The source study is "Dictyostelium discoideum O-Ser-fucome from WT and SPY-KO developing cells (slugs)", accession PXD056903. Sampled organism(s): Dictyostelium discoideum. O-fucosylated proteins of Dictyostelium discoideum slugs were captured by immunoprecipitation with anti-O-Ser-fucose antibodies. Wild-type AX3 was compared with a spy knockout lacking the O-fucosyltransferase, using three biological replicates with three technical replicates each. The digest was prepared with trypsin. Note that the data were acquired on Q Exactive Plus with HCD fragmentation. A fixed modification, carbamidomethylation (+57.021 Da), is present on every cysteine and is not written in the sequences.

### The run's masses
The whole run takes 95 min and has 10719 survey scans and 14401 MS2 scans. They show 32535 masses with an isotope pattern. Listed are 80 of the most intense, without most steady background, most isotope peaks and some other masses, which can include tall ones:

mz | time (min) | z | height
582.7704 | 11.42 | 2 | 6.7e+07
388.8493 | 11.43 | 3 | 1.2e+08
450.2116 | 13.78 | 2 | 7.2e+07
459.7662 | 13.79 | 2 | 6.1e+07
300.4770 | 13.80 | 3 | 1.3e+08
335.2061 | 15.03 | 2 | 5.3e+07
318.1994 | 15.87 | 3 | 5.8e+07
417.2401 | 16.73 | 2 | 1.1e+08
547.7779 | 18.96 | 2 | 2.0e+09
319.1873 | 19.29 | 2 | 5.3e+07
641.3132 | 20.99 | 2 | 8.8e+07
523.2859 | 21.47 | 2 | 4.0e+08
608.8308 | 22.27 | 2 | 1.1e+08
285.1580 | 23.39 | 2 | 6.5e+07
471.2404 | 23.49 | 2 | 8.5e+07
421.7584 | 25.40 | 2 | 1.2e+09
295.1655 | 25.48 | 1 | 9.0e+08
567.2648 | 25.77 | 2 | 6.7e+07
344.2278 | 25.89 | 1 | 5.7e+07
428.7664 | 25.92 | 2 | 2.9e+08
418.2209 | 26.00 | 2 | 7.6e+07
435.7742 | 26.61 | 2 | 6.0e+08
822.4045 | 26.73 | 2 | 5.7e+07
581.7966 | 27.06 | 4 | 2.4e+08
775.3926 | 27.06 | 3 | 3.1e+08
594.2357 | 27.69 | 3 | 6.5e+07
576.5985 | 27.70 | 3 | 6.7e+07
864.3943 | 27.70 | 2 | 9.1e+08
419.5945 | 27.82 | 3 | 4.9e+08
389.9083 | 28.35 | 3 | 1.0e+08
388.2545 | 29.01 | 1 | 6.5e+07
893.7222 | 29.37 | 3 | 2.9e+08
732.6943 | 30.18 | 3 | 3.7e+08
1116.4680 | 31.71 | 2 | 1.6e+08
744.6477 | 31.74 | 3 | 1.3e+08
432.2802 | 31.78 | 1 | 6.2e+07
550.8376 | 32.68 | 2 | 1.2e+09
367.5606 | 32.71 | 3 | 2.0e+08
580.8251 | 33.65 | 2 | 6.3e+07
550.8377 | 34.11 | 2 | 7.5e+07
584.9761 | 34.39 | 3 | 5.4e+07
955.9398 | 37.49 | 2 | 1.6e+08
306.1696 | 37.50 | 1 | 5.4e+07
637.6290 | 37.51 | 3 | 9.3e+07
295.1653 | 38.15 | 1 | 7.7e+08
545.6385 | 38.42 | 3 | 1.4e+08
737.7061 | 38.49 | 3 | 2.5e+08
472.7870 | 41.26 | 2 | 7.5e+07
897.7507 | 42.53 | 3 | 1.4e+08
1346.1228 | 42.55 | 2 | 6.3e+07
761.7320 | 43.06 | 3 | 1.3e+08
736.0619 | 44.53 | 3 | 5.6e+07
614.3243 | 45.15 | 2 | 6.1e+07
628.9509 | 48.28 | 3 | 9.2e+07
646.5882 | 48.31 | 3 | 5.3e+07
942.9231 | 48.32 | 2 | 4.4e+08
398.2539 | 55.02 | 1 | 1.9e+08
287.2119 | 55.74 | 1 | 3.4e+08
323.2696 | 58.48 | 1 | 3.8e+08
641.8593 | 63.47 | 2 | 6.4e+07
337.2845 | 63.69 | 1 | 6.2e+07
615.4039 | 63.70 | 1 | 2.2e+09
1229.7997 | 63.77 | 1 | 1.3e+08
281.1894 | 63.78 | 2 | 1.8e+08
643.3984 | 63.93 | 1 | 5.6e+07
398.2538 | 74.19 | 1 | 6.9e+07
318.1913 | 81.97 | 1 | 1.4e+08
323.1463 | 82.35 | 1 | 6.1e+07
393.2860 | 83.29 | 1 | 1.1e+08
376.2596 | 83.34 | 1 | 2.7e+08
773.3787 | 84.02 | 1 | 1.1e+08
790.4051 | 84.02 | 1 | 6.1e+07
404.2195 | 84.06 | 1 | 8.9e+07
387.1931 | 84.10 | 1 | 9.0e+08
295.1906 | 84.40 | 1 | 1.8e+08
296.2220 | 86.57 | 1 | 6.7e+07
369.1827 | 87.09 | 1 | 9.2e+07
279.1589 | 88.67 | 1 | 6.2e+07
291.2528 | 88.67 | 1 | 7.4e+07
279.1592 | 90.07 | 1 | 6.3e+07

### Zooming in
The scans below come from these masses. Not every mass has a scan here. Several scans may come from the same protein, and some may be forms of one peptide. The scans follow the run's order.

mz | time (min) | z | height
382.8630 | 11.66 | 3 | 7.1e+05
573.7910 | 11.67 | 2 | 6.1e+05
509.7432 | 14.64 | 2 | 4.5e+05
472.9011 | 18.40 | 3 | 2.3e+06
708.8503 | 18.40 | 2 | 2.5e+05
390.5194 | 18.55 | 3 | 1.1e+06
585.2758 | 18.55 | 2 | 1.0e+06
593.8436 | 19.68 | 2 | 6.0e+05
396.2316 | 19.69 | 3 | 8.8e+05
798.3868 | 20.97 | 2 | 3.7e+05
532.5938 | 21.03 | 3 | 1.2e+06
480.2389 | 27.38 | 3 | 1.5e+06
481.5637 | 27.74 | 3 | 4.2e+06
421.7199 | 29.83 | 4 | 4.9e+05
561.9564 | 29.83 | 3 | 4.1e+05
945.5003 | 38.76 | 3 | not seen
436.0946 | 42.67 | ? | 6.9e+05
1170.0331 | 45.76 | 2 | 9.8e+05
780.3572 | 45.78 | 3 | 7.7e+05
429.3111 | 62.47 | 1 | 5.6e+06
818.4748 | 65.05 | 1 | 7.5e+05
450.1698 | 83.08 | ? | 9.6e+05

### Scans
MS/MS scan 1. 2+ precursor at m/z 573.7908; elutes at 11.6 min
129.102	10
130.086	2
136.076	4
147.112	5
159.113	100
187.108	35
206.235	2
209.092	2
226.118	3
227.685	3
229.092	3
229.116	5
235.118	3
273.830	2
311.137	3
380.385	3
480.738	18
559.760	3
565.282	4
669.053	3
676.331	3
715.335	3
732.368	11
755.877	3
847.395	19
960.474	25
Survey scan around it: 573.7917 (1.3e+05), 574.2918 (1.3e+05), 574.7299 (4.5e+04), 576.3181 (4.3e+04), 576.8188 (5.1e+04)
Sequences that fit:
#1 SVLDNNDNKK (confidence 90%)
Source protein: B box-type domain-containing protein (DDB_G0283255, Q54RD1)
What each peak is:
* 159.113 = a2
* 187.108 = b2
* 960.474 = y8
* 847.395 = y7
* 480.738 = y8++
* 732.368 = y6
* 129.102 = y1-H2O
* 229.116 = LD internal
* 147.112 = y1
* 565.282 = precursor-NH3++
* 715.335 = y6-NH3
* 229.092 = NN internal
* 130.086 = y1-NH3

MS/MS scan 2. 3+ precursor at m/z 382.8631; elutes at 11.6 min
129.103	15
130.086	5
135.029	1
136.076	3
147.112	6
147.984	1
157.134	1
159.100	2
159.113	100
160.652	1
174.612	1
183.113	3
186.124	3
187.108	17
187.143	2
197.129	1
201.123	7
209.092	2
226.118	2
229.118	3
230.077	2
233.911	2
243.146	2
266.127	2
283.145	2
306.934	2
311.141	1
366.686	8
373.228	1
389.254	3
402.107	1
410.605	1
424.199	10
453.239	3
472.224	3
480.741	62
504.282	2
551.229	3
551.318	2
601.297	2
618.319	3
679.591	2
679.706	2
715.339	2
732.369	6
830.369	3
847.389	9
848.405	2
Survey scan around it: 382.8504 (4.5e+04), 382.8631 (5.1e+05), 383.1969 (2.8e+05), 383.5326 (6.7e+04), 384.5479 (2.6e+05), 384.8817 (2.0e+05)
The same neutral mass as scan 1, in a different charge state and at about the same time. Shared peaks include scan 1's b2, y1, y6, y7 and y8++.
Sequences that fit:
#1 SVLDNNDNKK (confidence 99%)
Source protein: B box-type domain-containing protein (DDB_G0283255, Q54RD1)
What each peak is:
* 159.113 = a2
* 480.741 = y8++
* 187.108 = b2
* 129.103 = y1-H2O
* 424.199 = y7++
* 847.389 = y7
* 366.686 = y6++
* 201.123 = LD-CO internal
* 732.369 = y6
* 147.112 = y1
* 130.086 = y1-NH3
* 830.369 = y7-NH3
* 229.118 = LD internal
* 618.319 = y5
* 389.254 = y3
* 472.224 = y8-NH3++
* 230.077 = DN internal
* 504.282 = y4
* 715.339 = y6-NH3
* 243.146 = NK internal
* 601.297 = y5-NH3

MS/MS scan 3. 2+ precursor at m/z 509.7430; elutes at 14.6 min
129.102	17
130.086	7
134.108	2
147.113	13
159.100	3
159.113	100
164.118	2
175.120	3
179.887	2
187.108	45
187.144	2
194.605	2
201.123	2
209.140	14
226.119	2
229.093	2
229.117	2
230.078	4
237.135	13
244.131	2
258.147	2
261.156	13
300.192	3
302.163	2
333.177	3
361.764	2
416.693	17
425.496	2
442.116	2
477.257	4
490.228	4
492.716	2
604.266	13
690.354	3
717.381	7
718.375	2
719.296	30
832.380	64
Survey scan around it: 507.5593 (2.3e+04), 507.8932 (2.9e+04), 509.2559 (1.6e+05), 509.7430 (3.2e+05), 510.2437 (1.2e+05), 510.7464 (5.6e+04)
Compared with scan 1, the neutral mass is about 128.10 Da lighter. Shared peaks include that scan's b2 and y1. Shifted by that mass, divided by the ion's charge: that scan's y6 to 604.266 (y5 here), y7 to 719.296 (y6 here), y8 to 832.380 (y7 here), y8++ to 416.693 (y7++ here).
Sequences that fit:
#1 SVLDNNDNK (confidence 99%)
Source protein: B box-type domain-containing protein (DDB_G0283255, Q54RD1)
What each peak is:
* 159.113 = a2
* 832.380 = y7
* 187.108 = b2
* 719.296 = y6
* 129.102 = y1-H2O
* 416.693 = y7++
* 604.266 = y5
* 147.113 = y1
* 261.156 = y2
* 130.086 = y1-NH3
* 490.228 = y4
* 230.078 = DN internal
* 300.192 = b3
* 229.117 = LD internal
* 244.131 = y2-NH3
* 201.123 = LD-CO internal
* 229.093 = NN internal

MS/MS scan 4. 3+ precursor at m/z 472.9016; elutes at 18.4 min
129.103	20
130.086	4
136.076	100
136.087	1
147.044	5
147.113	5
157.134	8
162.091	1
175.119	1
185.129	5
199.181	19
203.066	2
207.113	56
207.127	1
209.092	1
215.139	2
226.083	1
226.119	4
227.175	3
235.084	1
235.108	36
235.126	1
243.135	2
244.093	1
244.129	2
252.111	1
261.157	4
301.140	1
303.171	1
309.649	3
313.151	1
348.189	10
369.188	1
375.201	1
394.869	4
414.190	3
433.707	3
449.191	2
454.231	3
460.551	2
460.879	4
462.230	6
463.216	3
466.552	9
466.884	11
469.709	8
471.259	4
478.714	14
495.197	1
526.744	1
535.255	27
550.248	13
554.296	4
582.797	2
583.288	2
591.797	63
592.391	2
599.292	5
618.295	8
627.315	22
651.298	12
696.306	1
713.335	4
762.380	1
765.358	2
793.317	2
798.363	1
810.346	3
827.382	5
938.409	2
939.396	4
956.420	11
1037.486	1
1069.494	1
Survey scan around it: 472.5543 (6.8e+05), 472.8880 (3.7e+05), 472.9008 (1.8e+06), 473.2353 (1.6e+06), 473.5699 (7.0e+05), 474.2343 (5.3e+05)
Sequences that fit:
#1 YALIENNHSNNK (confidence 99%)
Source protein: B box-type domain-containing protein (DDB_G0283255, Q54RD1)
What each peak is:
* 136.076 = imm. Y
* 591.797 = y10++
* 207.113 = a2
* 235.108 = b2
* 535.255 = y9++
* 627.315 = y11++
* 129.103 = y1-H2O
* 199.181 = LI-CO internal
* 478.714 = y8++
* 956.420 = y8
* 348.189 = b3
* 469.709 = y8-H2O++
* 157.134 = AL-CO internal
* 462.230 = y4
* 147.113 = y1
* 185.129 = AL internal
* 599.292 = y5
* 827.382 = y7
* 939.396 = y8-NH3
* 713.335 = y6
* 130.086 = y1-NH3
* 261.157 = y2
* 394.869 = y10+++
* 810.346 = y7-NH3
* 227.175 = LI internal
* 414.190 = y7++
* 583.288 = y10-NH3++
* 215.139 = IE-CO internal
* 938.409 = y8-H2O
* 243.135 = IE internal
* 244.129 = y2-NH3
* 582.797 = y10-H2O++
* 526.744 = y9-NH3++
* 495.197 = ENNH internal
* 244.093 = EN internal
* 696.306 = y6-NH3
* 1069.494 = y9
* 226.083 = EN-H2O internal
* 252.111 = NH internal
* 375.201 = y3
Likely co-fragmented peptide: KLDNM[Oxidation]FTSDSNK, 3+, precursor 472.55. Ions: y4 463.216, b4 471.259, y5 550.248, b5 618.295, y6 651.298, b6 765.358, y7 798.363

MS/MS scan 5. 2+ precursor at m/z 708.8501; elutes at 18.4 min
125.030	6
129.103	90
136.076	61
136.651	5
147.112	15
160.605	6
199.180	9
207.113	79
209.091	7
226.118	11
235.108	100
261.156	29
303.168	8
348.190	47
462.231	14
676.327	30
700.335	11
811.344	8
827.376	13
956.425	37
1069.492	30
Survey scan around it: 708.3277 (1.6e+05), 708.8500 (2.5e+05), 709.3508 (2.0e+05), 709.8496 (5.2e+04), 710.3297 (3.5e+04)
The same neutral mass as scan 4, in a different charge state and at about the same time. The peaks in common include scan 4's b2, b3, y1, y2, y4, y7, y8 and y9.
Sequences that fit:
#1 YALIENNHSNNK (confidence 99%)
Source protein: B box-type domain-containing protein (DDB_G0283255, Q54RD1)
What each peak is:
* 235.108 = b2
* 129.103 = y1-H2O
* 207.113 = a2
* 136.076 = imm. Y
* 348.190 = b3
* 956.425 = y8
* 1069.492 = y9
* 261.156 = y2
* 147.112 = y1
* 462.231 = y4
* 827.376 = y7
* 700.335 = precursor-NH3++

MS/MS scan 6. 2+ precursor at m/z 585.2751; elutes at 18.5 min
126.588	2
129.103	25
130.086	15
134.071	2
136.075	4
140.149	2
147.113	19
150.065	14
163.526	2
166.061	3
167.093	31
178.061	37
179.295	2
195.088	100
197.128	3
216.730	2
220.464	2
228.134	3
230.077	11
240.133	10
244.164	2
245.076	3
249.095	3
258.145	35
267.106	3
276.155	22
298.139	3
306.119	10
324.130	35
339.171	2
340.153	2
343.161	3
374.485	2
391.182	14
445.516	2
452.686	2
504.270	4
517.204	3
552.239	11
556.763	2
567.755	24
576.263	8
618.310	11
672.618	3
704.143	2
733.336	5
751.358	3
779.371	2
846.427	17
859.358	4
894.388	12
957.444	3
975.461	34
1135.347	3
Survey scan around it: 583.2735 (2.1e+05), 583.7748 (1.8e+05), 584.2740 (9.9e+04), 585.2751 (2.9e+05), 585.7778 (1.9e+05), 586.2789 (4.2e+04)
Sequences that fit:
#1 GHELDNLDEK (confidence 99%)
Source protein: B box-type domain-containing protein (DDB_G0283255, Q54RD1)
What each peak is:
* 195.088 = b2
* 258.145 = y2-H2O
* 324.130 = b3
* 975.461 = y8
* 167.093 = a2
* 129.103 = y1-H2O
* 276.155 = y2
* 147.113 = y1
* 846.427 = y7
* 130.086 = y1-NH3
* 391.182 = y3
* 894.388 = b8
* 618.310 = y5
* 230.077 = DN internal
* 552.239 = b5
* 306.119 = b3-H2O
* 576.263 = precursor-H2O++
* 733.336 = y6
* 504.270 = y4
* 228.134 = NL internal
* 343.161 = LDN internal
* 245.076 = DE internal
* 957.444 = y8-H2O
* 267.106 = HE internal
* 556.763 = y9++
* 779.371 = b7

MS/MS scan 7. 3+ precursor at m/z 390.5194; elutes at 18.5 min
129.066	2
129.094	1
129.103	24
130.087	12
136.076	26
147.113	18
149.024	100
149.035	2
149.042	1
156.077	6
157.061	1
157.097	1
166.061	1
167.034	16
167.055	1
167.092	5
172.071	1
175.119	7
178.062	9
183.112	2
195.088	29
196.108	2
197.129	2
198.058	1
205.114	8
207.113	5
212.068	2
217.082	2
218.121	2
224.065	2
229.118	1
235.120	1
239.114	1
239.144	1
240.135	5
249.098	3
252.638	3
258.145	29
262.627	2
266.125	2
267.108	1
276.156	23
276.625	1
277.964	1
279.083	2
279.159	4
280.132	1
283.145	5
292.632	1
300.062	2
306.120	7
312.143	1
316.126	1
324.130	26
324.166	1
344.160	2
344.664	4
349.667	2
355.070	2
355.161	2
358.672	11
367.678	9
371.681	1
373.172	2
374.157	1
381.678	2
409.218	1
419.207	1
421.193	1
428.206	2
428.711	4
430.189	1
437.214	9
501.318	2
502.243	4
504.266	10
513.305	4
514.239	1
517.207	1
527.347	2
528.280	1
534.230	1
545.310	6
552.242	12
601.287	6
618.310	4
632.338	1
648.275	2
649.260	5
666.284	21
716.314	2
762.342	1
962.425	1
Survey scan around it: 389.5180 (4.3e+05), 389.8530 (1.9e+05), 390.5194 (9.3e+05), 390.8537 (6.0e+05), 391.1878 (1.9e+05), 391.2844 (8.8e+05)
The same neutral mass as scan 6, at another charge and at about the same time. Shared peaks include that scan's b2, b3, b5, y1, y2, y4 and y5.
Sequences that fit:
#1 GHELDNLDEK (confidence 99%)
Source protein: B box-type domain-containing protein (DDB_G0283255, Q54RD1)
What each peak is:
* 258.145 = y2-H2O
* 195.088 = b2
* 324.130 = b3
* 129.103 = y1-H2O
* 276.156 = y2
* 666.284 = b6
* 147.113 = y1
* 552.242 = b5
* 130.087 = y1-NH3
* 504.266 = y4
* 437.214 = b4
* 306.120 = b3-H2O
* 601.287 = y5-NH3
* 167.092 = a2
* 649.260 = b6-NH3
* 618.310 = y5
* 249.098 = HE-H2O internal
* 252.638 = y4++
* 716.314 = y6-NH3
* 381.678 = b7-NH3++
* 648.275 = b6-H2O
* 373.172 = y3-H2O
* 267.108 = HE internal
* 276.625 = b5++
* 374.157 = y3-NH3
* 409.218 = a4
* 229.118 = LD internal
* 762.342 = b7-NH3
* 239.114 = HE-CO internal
* 419.207 = b4-H2O
* 534.230 = b5-H2O

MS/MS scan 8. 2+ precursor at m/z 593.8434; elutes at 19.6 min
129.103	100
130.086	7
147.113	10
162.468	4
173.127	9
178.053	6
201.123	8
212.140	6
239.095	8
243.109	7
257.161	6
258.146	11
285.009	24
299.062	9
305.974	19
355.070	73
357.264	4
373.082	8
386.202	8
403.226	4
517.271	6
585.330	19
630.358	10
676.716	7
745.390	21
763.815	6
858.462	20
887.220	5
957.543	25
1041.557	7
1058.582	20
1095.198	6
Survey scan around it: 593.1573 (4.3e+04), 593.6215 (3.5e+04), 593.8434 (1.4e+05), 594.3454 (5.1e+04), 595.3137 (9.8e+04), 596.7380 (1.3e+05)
Sequences that fit:
#1 KTVIDLNQQK (confidence 99%)
Source protein: B box-type domain-containing protein (DDB_G0283255, Q54RD1)
What each peak is:
* 129.103 = y1-H2O
* 957.543 = y8
* 745.390 = y6
* 858.462 = y7
* 1058.582 = y9
* 585.330 = precursor-NH3++
* 258.146 = y2-NH3
* 630.358 = y5
* 147.113 = y1
* 386.202 = y3-NH3
* 130.086 = y1-NH3
* 1041.557 = y9-NH3
* 257.161 = y2-H2O
* 212.140 = b2-H2O
* 517.271 = y4
* 403.226 = y3

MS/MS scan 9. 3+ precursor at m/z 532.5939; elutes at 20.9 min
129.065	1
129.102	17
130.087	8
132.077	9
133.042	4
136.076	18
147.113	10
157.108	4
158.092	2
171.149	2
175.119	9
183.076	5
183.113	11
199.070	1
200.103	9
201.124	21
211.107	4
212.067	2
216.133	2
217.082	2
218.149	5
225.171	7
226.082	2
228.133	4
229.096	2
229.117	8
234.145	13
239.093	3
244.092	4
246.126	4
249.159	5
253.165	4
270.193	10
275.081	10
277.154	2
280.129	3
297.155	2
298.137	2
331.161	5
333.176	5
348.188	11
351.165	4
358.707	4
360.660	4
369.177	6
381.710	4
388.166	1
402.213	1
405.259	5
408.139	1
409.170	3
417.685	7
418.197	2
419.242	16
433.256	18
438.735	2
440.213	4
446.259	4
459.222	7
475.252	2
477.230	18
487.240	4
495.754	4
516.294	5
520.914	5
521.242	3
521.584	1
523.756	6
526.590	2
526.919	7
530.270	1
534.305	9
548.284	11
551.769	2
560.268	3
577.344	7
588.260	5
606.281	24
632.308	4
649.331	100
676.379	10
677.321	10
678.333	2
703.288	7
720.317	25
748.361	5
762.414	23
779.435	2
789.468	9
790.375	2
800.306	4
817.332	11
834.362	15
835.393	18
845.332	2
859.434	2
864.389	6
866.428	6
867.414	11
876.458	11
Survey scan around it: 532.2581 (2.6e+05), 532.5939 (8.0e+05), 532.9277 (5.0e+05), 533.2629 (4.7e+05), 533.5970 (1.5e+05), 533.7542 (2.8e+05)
Sequences that fit:
#1 RLYTDLNNEENSK (confidence 99%)
Source protein: B box-type domain-containing protein (DDB_G0283255, Q54RD1)
What each peak is:
* 649.331 = b5
* 720.317 = y6
* 762.414 = b6
* 201.124 = DL-CO internal
* 433.256 = b3
* 477.230 = y4
* 136.076 = imm. Y
* 129.102 = y1-H2O
* 834.362 = y7
* 234.145 = y2
* 348.188 = y3
* 817.332 = y7-NH3
* 876.458 = b7
* 270.193 = b2
* 147.113 = y1
* 534.305 = b4
* 229.117 = DL internal
* 130.087 = y1-NH3
* 417.685 = y7++
* 526.919 = precursor-NH3+++
* 703.288 = y6-NH3
* 459.222 = y4-H2O
* 516.294 = b4-H2O
* 249.159 = LY-CO internal
* 405.259 = a3
* 588.260 = y5-H2O
* 331.161 = y3-NH3
* 244.092 = NE internal
* 632.308 = b5-NH3
* 495.754 = b8++
* 381.710 = b6++
* 360.660 = y6++
* 228.133 = LN internal
* 487.240 = b8-NH3++
* 253.165 = b2-NH3
* 409.170 = y7-NH3++
* 216.133 = y2-H2O
* 217.082 = TD internal
* 226.082 = NE-H2O internal
* 277.154 = LY internal
* 526.590 = precursor-H2O+++
* 229.096 = NN internal
* 438.735 = b7++
* 859.434 = b7-NH3
* 199.070 = TD-H2O internal

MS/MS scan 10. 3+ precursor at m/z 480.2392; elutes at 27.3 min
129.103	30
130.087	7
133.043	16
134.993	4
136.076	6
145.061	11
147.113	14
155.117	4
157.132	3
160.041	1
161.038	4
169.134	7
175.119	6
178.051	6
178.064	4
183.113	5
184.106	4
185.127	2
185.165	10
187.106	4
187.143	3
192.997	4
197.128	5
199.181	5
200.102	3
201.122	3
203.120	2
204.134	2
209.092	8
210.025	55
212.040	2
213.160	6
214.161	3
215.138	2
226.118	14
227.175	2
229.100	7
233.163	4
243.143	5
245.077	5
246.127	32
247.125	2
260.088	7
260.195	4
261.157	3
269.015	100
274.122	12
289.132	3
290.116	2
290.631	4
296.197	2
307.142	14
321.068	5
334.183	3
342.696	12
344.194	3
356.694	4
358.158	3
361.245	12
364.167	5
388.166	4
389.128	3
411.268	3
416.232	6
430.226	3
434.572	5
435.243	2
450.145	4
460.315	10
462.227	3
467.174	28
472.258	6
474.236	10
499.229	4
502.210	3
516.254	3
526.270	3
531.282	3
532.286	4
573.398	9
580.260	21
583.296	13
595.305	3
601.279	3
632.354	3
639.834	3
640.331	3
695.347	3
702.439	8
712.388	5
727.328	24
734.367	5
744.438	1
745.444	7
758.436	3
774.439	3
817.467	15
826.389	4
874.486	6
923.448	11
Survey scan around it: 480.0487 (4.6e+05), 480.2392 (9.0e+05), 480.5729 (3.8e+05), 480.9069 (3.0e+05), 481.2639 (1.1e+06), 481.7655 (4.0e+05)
Sequences that fit:
#1 CLNKPVFLCCK (confidence 99%)
Source protein: B box-type domain-containing protein (DDB_G0283255, Q54RD1)
What each peak is:
* 246.127 = a2
* 129.103 = y1-H2O
* 467.174 = y3
* 727.328 = y5
* 580.260 = y4
* 133.043 = a1
* 307.142 = y2
* 147.113 = y1
* 583.296 = y9++
* 274.122 = b2
* 923.448 = y7
* 474.236 = precursor-H2O+++
* 130.087 = y1-NH3
* 712.388 = b6
* 364.167 = y5++
* 388.166 = b3
* 356.694 = b6++
* 450.145 = y3-NH3
* 826.389 = y6
* 499.229 = b4-NH3
* 290.631 = y4++
* 526.270 = y8++
* 430.226 = b7++
* 344.194 = PVF internal
* 595.305 = b5-H2O
* 516.254 = b4
* 462.227 = y7++
* 640.331 = y10++ isotope
* 695.347 = b6-NH3
* 289.132 = y2-H2O
* 639.834 = y10++
* 290.116 = y2-NH3

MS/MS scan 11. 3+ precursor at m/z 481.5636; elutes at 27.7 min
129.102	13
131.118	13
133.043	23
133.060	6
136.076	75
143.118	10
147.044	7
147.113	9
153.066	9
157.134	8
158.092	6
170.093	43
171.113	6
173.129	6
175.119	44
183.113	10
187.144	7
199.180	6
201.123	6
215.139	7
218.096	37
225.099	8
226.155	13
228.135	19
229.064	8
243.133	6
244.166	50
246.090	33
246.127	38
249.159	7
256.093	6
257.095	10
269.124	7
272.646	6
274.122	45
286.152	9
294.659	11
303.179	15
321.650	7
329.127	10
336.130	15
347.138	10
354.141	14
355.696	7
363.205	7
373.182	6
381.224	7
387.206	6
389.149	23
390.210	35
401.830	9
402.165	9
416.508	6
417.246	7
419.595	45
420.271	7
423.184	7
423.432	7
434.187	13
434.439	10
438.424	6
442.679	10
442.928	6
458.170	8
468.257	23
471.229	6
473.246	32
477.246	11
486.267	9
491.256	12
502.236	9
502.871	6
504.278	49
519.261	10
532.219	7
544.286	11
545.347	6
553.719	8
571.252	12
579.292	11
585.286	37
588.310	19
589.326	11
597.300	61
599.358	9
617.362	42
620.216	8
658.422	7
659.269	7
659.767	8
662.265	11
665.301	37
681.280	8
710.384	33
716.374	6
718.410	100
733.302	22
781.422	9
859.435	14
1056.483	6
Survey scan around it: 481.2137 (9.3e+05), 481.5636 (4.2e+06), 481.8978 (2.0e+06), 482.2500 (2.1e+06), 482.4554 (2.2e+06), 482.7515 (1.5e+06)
Sequences that fit:
#1 ICLDCALESHPK (confidence 99%)
Source protein: B box-type domain-containing protein (DDB_G0283255, Q54RD1)
What each peak is:
* 597.300 = y5
* 244.166 = y2
* 274.122 = b2
* 246.127 = a2
* 665.301 = y11++
* 585.286 = y10++
* 710.384 = y6
* 389.149 = CLD internal
* 468.257 = y4
* 133.043 = imm. C(cam)
* 733.302 = b6
* 336.130 = ESH-H2O internal
* 354.141 = ESH internal
* 226.155 = y2-H2O
* 129.102 = y1-H2O
* 579.292 = y5-H2O
* 662.265 = b5
* 502.236 = b4
* 147.113 = y1
* 781.422 = y7
* 381.224 = y3
* 355.696 = y6++
* 1056.483 = y9
* 471.229 = y8++
* 387.206 = b3
Likely co-fragmented peptide: NMTISIER, 2+, precursor 482.25. Ions: y1 175.119, b2 246.090, b3 347.138, y3 417.246, y4 504.278, y5 617.362, y6 718.410

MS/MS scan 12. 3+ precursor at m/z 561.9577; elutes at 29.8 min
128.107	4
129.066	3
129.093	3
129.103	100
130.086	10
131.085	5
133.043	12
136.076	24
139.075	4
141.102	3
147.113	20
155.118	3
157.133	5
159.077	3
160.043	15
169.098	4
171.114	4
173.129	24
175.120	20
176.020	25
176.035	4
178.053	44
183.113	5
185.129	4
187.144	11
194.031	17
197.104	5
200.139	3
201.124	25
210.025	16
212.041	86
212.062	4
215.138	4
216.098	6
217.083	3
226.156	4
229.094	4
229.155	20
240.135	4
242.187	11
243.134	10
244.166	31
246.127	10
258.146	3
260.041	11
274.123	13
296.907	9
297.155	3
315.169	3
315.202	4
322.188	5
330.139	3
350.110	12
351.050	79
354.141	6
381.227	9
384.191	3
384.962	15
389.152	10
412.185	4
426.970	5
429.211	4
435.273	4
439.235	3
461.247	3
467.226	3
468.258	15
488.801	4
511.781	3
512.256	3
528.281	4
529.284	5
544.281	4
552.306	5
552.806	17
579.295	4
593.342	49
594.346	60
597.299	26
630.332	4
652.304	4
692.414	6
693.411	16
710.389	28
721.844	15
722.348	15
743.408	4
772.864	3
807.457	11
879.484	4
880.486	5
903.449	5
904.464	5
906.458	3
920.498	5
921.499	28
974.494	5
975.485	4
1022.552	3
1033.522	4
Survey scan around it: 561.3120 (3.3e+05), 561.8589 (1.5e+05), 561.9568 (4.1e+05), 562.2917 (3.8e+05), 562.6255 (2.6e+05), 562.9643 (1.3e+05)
Compared with scan 11, the neutral mass is about 241.18 Da heavier. Recurring here: that scan's y1, y2, y3, y4, y5 and y6. Moved by the same mass: scan 11's b4 to 743.408 (b6 here), b5 to 903.449 (b7 here), b6 to 974.494 (b8 here).
Sequences that fit:
#1 IKICLDCALESHPK (confidence 99%)
Source protein: B box-type domain-containing protein (DDB_G0283255, Q54RD1)
What each peak is:
* 129.103 = y1-H2O
* 244.166 = y2
* 710.389 = y6
* 597.299 = y5
* 147.113 = y1
* 468.258 = y4
* 721.844 = y12++
* 722.348 = y12++ isotope
* 133.043 = imm. C(cam)
* 242.187 = b2
* 130.086 = y1-NH3
* 381.227 = y3
* 903.449 = b7
* 974.494 = b8
* 226.156 = y2-H2O
* 579.295 = y5-H2O
* 544.281 = b9++
* 743.408 = b6

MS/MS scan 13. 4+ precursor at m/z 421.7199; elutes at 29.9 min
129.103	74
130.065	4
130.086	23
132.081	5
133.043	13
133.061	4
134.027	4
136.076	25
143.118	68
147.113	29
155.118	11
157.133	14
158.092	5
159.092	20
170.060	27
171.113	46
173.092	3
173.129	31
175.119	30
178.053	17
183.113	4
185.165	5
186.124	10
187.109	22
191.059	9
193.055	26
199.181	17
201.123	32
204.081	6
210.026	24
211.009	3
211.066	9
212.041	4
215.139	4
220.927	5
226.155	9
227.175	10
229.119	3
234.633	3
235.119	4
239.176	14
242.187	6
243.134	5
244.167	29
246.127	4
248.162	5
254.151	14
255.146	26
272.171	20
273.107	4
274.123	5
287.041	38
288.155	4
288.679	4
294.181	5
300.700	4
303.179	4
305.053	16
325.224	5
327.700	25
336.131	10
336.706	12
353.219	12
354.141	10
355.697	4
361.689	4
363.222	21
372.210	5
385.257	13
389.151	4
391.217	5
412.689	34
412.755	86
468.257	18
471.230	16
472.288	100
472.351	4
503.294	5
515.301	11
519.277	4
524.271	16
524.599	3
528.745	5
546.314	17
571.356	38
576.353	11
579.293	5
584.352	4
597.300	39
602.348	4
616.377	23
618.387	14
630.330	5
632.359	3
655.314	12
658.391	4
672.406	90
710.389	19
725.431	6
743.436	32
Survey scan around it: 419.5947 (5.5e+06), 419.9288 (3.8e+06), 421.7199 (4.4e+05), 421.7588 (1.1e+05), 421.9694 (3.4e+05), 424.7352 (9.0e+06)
Same neutral mass as scan 12, at another charge and at about the same time. Shared peaks include that scan's b2, y1, y2, y4, y5 and y6.
Sequences that fit:
#1 IKICLDCALESHPK (confidence 90%)
Source protein: B box-type domain-containing protein (DDB_G0283255, Q54RD1)
What each peak is:
* 129.103 = y1-H2O
* 597.300 = y5
* 244.167 = y2
* 147.113 = y1
* 130.086 = y1-NH3
* 710.389 = y6
* 468.257 = y4
* 471.230 = y8++
* 133.043 = imm. C(cam)
* 515.301 = b4
* 226.155 = y2-H2O
* 242.187 = b2
* 391.217 = y7++
* 528.745 = y9++
* 579.293 = y5-H2O
* 372.210 = b6++
* 355.697 = y6++
* 234.633 = y4++

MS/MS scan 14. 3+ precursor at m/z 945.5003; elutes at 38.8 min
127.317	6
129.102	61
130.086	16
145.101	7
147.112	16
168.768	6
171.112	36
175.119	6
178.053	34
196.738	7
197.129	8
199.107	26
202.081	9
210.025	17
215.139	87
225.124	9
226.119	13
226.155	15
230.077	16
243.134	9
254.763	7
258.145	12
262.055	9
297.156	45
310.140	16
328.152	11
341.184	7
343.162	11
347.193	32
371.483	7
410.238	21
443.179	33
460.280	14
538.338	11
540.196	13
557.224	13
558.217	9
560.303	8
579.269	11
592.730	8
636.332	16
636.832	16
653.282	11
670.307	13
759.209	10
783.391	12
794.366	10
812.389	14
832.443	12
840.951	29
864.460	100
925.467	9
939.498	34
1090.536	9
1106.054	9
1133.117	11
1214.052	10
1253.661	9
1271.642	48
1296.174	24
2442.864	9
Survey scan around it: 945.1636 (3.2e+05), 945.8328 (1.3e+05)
Sequences that fit:
#1 ELPTEDNILKPQALPKDEINDIAEK as its M+1 isotope (confidence 90%)
Source protein: B box-type domain-containing protein (DDB_G0283255, Q54RD1)
What each peak is:
* 864.460 = y23+++
* 215.139 = a2
* 129.102 = y1-H2O
* 1271.642 = y11
* 297.156 = PQA internal
* 939.498 = precursor-NH3+++
* 443.179 = PTED internal
* 347.193 = y3
* 840.951 = y15++
* 1296.174 = y23++
* 410.238 = PQAL internal
* 636.832 = y11++ isotope
* 130.086 = y1-NH3
* 310.140 = PTE-H2O internal
* 636.332 = y11++
* 147.112 = y1
* 460.280 = y4
* 670.307 = PTEDNI internal
* 557.224 = PTEDN internal
* 258.145 = y2-H2O
* 832.443 = y15-NH3++
* 343.162 = DNI internal
* 328.152 = PTE internal
* 225.124 = b2-H2O
* 1253.661 = y11-H2O
* 243.134 = b2
* 341.184 = PKD internal

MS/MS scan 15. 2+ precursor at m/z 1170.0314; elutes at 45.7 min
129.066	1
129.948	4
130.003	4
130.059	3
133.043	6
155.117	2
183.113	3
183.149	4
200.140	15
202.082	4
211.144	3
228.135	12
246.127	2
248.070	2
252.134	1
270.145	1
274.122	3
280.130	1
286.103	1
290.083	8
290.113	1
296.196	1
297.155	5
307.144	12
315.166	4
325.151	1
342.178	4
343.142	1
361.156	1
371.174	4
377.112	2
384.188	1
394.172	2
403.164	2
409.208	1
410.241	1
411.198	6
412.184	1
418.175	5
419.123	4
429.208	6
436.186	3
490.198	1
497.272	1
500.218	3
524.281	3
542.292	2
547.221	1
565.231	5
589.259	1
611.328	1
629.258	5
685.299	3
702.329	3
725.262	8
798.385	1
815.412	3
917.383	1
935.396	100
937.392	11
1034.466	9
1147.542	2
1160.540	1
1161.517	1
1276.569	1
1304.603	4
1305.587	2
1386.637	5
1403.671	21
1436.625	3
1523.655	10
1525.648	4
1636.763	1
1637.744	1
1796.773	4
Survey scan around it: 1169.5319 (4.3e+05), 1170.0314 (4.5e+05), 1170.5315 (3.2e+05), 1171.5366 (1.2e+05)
Sequences that fit:
#1 NINSLCISCELVPLCEECK as its M+1 isotope (confidence 99%)
Source protein: B box-type domain-containing protein (DDB_G0283255, Q54RD1)
What each peak is:
* 935.396 = y7
* 1403.671 = b12
* 200.140 = a2
* 228.135 = b2
* 307.144 = y2
* 1523.655 = y12
* 1034.466 = y8
* 725.262 = y5
* 290.083 = CE internal
* 411.198 = b4-H2O
* 429.208 = b4
* 133.043 = imm. C(cam)
* 629.258 = PLCEE internal
* 297.155 = INS-H2O internal
* 1386.637 = b12-NH3
* 565.231 = y4
* 418.175 = y3-H2O
* 371.174 = PLC internal
* 419.123 = CEE internal
* 342.178 = b3
* 1304.603 = b11
* 183.149 = PL-CO internal
* 1796.773 = y14
* 202.082 = NS internal
* 315.166 = INS internal
* 815.412 = b7
* 500.218 = PLCE internal
* 211.144 = PL internal
* 702.329 = b6
* 274.122 = LC internal
* 1436.625 = y11
* 524.281 = b5-H2O
* 436.186 = y3
* 685.299 = b6-NH3
* 246.127 = LC-CO internal
* 403.164 = CEL internal
* 542.292 = b5
* 1147.542 = y9
* 377.112 = SCE internal
* 248.070 = SC internal
* 361.156 = SLC internal
* 325.151 = b3-NH3
* 1636.763 = y13
* 290.113 = y2-NH3
* 1160.540 = precursor-H2O++
* 547.221 = y4-H2O
* 490.198 = ISCE internal
* 798.385 = b7-NH3
* 917.383 = y7-H2O
* 343.142 = SLC-H2O internal
* 412.184 = b4-NH3

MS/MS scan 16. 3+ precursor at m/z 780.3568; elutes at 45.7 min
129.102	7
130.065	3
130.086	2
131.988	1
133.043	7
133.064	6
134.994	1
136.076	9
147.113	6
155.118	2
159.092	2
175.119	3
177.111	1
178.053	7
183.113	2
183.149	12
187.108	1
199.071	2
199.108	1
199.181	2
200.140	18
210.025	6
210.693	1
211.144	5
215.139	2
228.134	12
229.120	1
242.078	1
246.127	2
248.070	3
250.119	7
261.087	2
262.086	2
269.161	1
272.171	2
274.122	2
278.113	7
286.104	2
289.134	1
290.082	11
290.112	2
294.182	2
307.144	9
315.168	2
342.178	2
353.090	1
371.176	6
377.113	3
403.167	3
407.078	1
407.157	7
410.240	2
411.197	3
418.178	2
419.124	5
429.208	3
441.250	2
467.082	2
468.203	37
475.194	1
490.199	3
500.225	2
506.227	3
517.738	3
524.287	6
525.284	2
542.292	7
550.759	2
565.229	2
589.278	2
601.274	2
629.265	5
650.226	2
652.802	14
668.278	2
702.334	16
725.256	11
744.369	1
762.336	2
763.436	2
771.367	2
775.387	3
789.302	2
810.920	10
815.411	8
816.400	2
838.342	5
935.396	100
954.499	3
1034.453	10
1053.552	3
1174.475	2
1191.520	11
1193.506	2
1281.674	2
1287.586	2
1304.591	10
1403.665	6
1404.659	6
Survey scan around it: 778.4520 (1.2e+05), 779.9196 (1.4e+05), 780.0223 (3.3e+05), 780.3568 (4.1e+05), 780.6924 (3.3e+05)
Sequences that fit:
#1 NINSLCISCELVPLCEECK as its M+1 isotope (confidence 99%)
Source protein: B box-type domain-containing protein (DDB_G0283255, Q54RD1)
What each peak is:
* 935.396 = y7
* 468.203 = y7++
* 200.140 = a2
* 702.334 = b6
* 183.149 = PL-CO internal
* 228.134 = b2
* 725.256 = y5
* 1191.520 = b10
* 290.082 = CE internal
* 1034.453 = y8
* 1304.591 = b11
* 307.144 = y2
* 815.411 = b7
* 129.102 = y1-H2O
* 542.292 = b5
* 133.043 = imm. C(cam)
* 371.176 = PLC internal
* 1404.659 = b12 isotope
* 1403.665 = b12
* 147.113 = y1
* 524.287 = b5-H2O
* 838.342 = y6
* 419.124 = CEE internal
* 211.144 = PL internal
* 411.197 = b4-H2O
* 517.738 = y8++
* 490.199 = ISCE internal
* 248.070 = SC internal
* 429.208 = b4
* 377.113 = SCE internal
* 403.167 = CEL internal
* 565.229 = y4
* 262.086 = CE-CO internal
* 274.122 = LC internal
* 1287.586 = b11-NH3
* 130.086 = y1-NH3
* 315.168 = INS internal
* 342.178 = b3
* 290.112 = y2-NH3
* 1174.475 = b10-NH3
* 246.127 = LC-CO internal
* 418.178 = y3-H2O
* 762.336 = y12++
* 475.194 = NSLC internal
* 289.134 = y2-H2O

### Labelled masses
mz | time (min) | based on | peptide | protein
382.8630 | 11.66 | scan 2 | SVLDNNDNKK | B box-type domain-containing protein (Q54RD1)
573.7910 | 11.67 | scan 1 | SVLDNNDNKK | B box-type domain-containing protein (Q54RD1)
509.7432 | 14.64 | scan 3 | SVLDNNDNK | B box-type domain-containing protein (Q54RD1)
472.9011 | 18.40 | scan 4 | YALIENNHSNNK | B box-type domain-containing protein (Q54RD1)
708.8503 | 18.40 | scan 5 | YALIENNHSNNK | B box-type domain-containing protein (Q54RD1)
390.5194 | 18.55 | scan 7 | GHELDNLDEK | B box-type domain-containing protein (Q54RD1)
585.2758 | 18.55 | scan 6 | GHELDNLDEK | B box-type domain-containing protein (Q54RD1)
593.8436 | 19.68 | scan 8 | KTVIDLNQQK | B box-type domain-containing protein (Q54RD1)
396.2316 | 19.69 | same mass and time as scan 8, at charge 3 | KTVIDLNQQK | B box-type domain-containing protein (Q54RD1)
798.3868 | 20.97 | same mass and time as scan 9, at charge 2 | RLYTDLNNEENSK | B box-type domain-containing protein (Q54RD1)
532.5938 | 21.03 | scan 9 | RLYTDLNNEENSK | B box-type domain-containing protein (Q54RD1)
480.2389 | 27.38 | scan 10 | CLNKPVFLCCK | B box-type domain-containing protein (Q54RD1)
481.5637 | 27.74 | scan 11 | ICLDCALESHPK | B box-type domain-containing protein (Q54RD1)
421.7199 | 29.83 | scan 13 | IKICLDCALESHPK | B box-type domain-containing protein (Q54RD1)
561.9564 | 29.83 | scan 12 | IKICLDCALESHPK | B box-type domain-containing protein (Q54RD1)
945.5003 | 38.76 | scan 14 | ELPTEDNILKPQALPKDEINDIAEK as its M+1 isotope | B box-type domain-containing protein (Q54RD1)
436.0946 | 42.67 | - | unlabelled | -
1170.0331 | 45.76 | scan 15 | NINSLCISCELVPLCEECK as its M+1 isotope | B box-type domain-containing protein (Q54RD1)
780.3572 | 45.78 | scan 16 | NINSLCISCELVPLCEECK as its M+1 isotope | B box-type domain-containing protein (Q54RD1)
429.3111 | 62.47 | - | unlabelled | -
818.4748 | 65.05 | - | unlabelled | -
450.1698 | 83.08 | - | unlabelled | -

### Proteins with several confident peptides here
- Scans 1, 2, 3, 4, 5, 6, 7, 8, 9, 10, 11, 12, 13, 14, 15 and 16: 11 peptides of B box-type domain-containing protein (DDB_G0283255, Q54RD1). These scans cover residues 289-313, 316-371, 386-404, 409-418 and 430-442 of its 570 residues.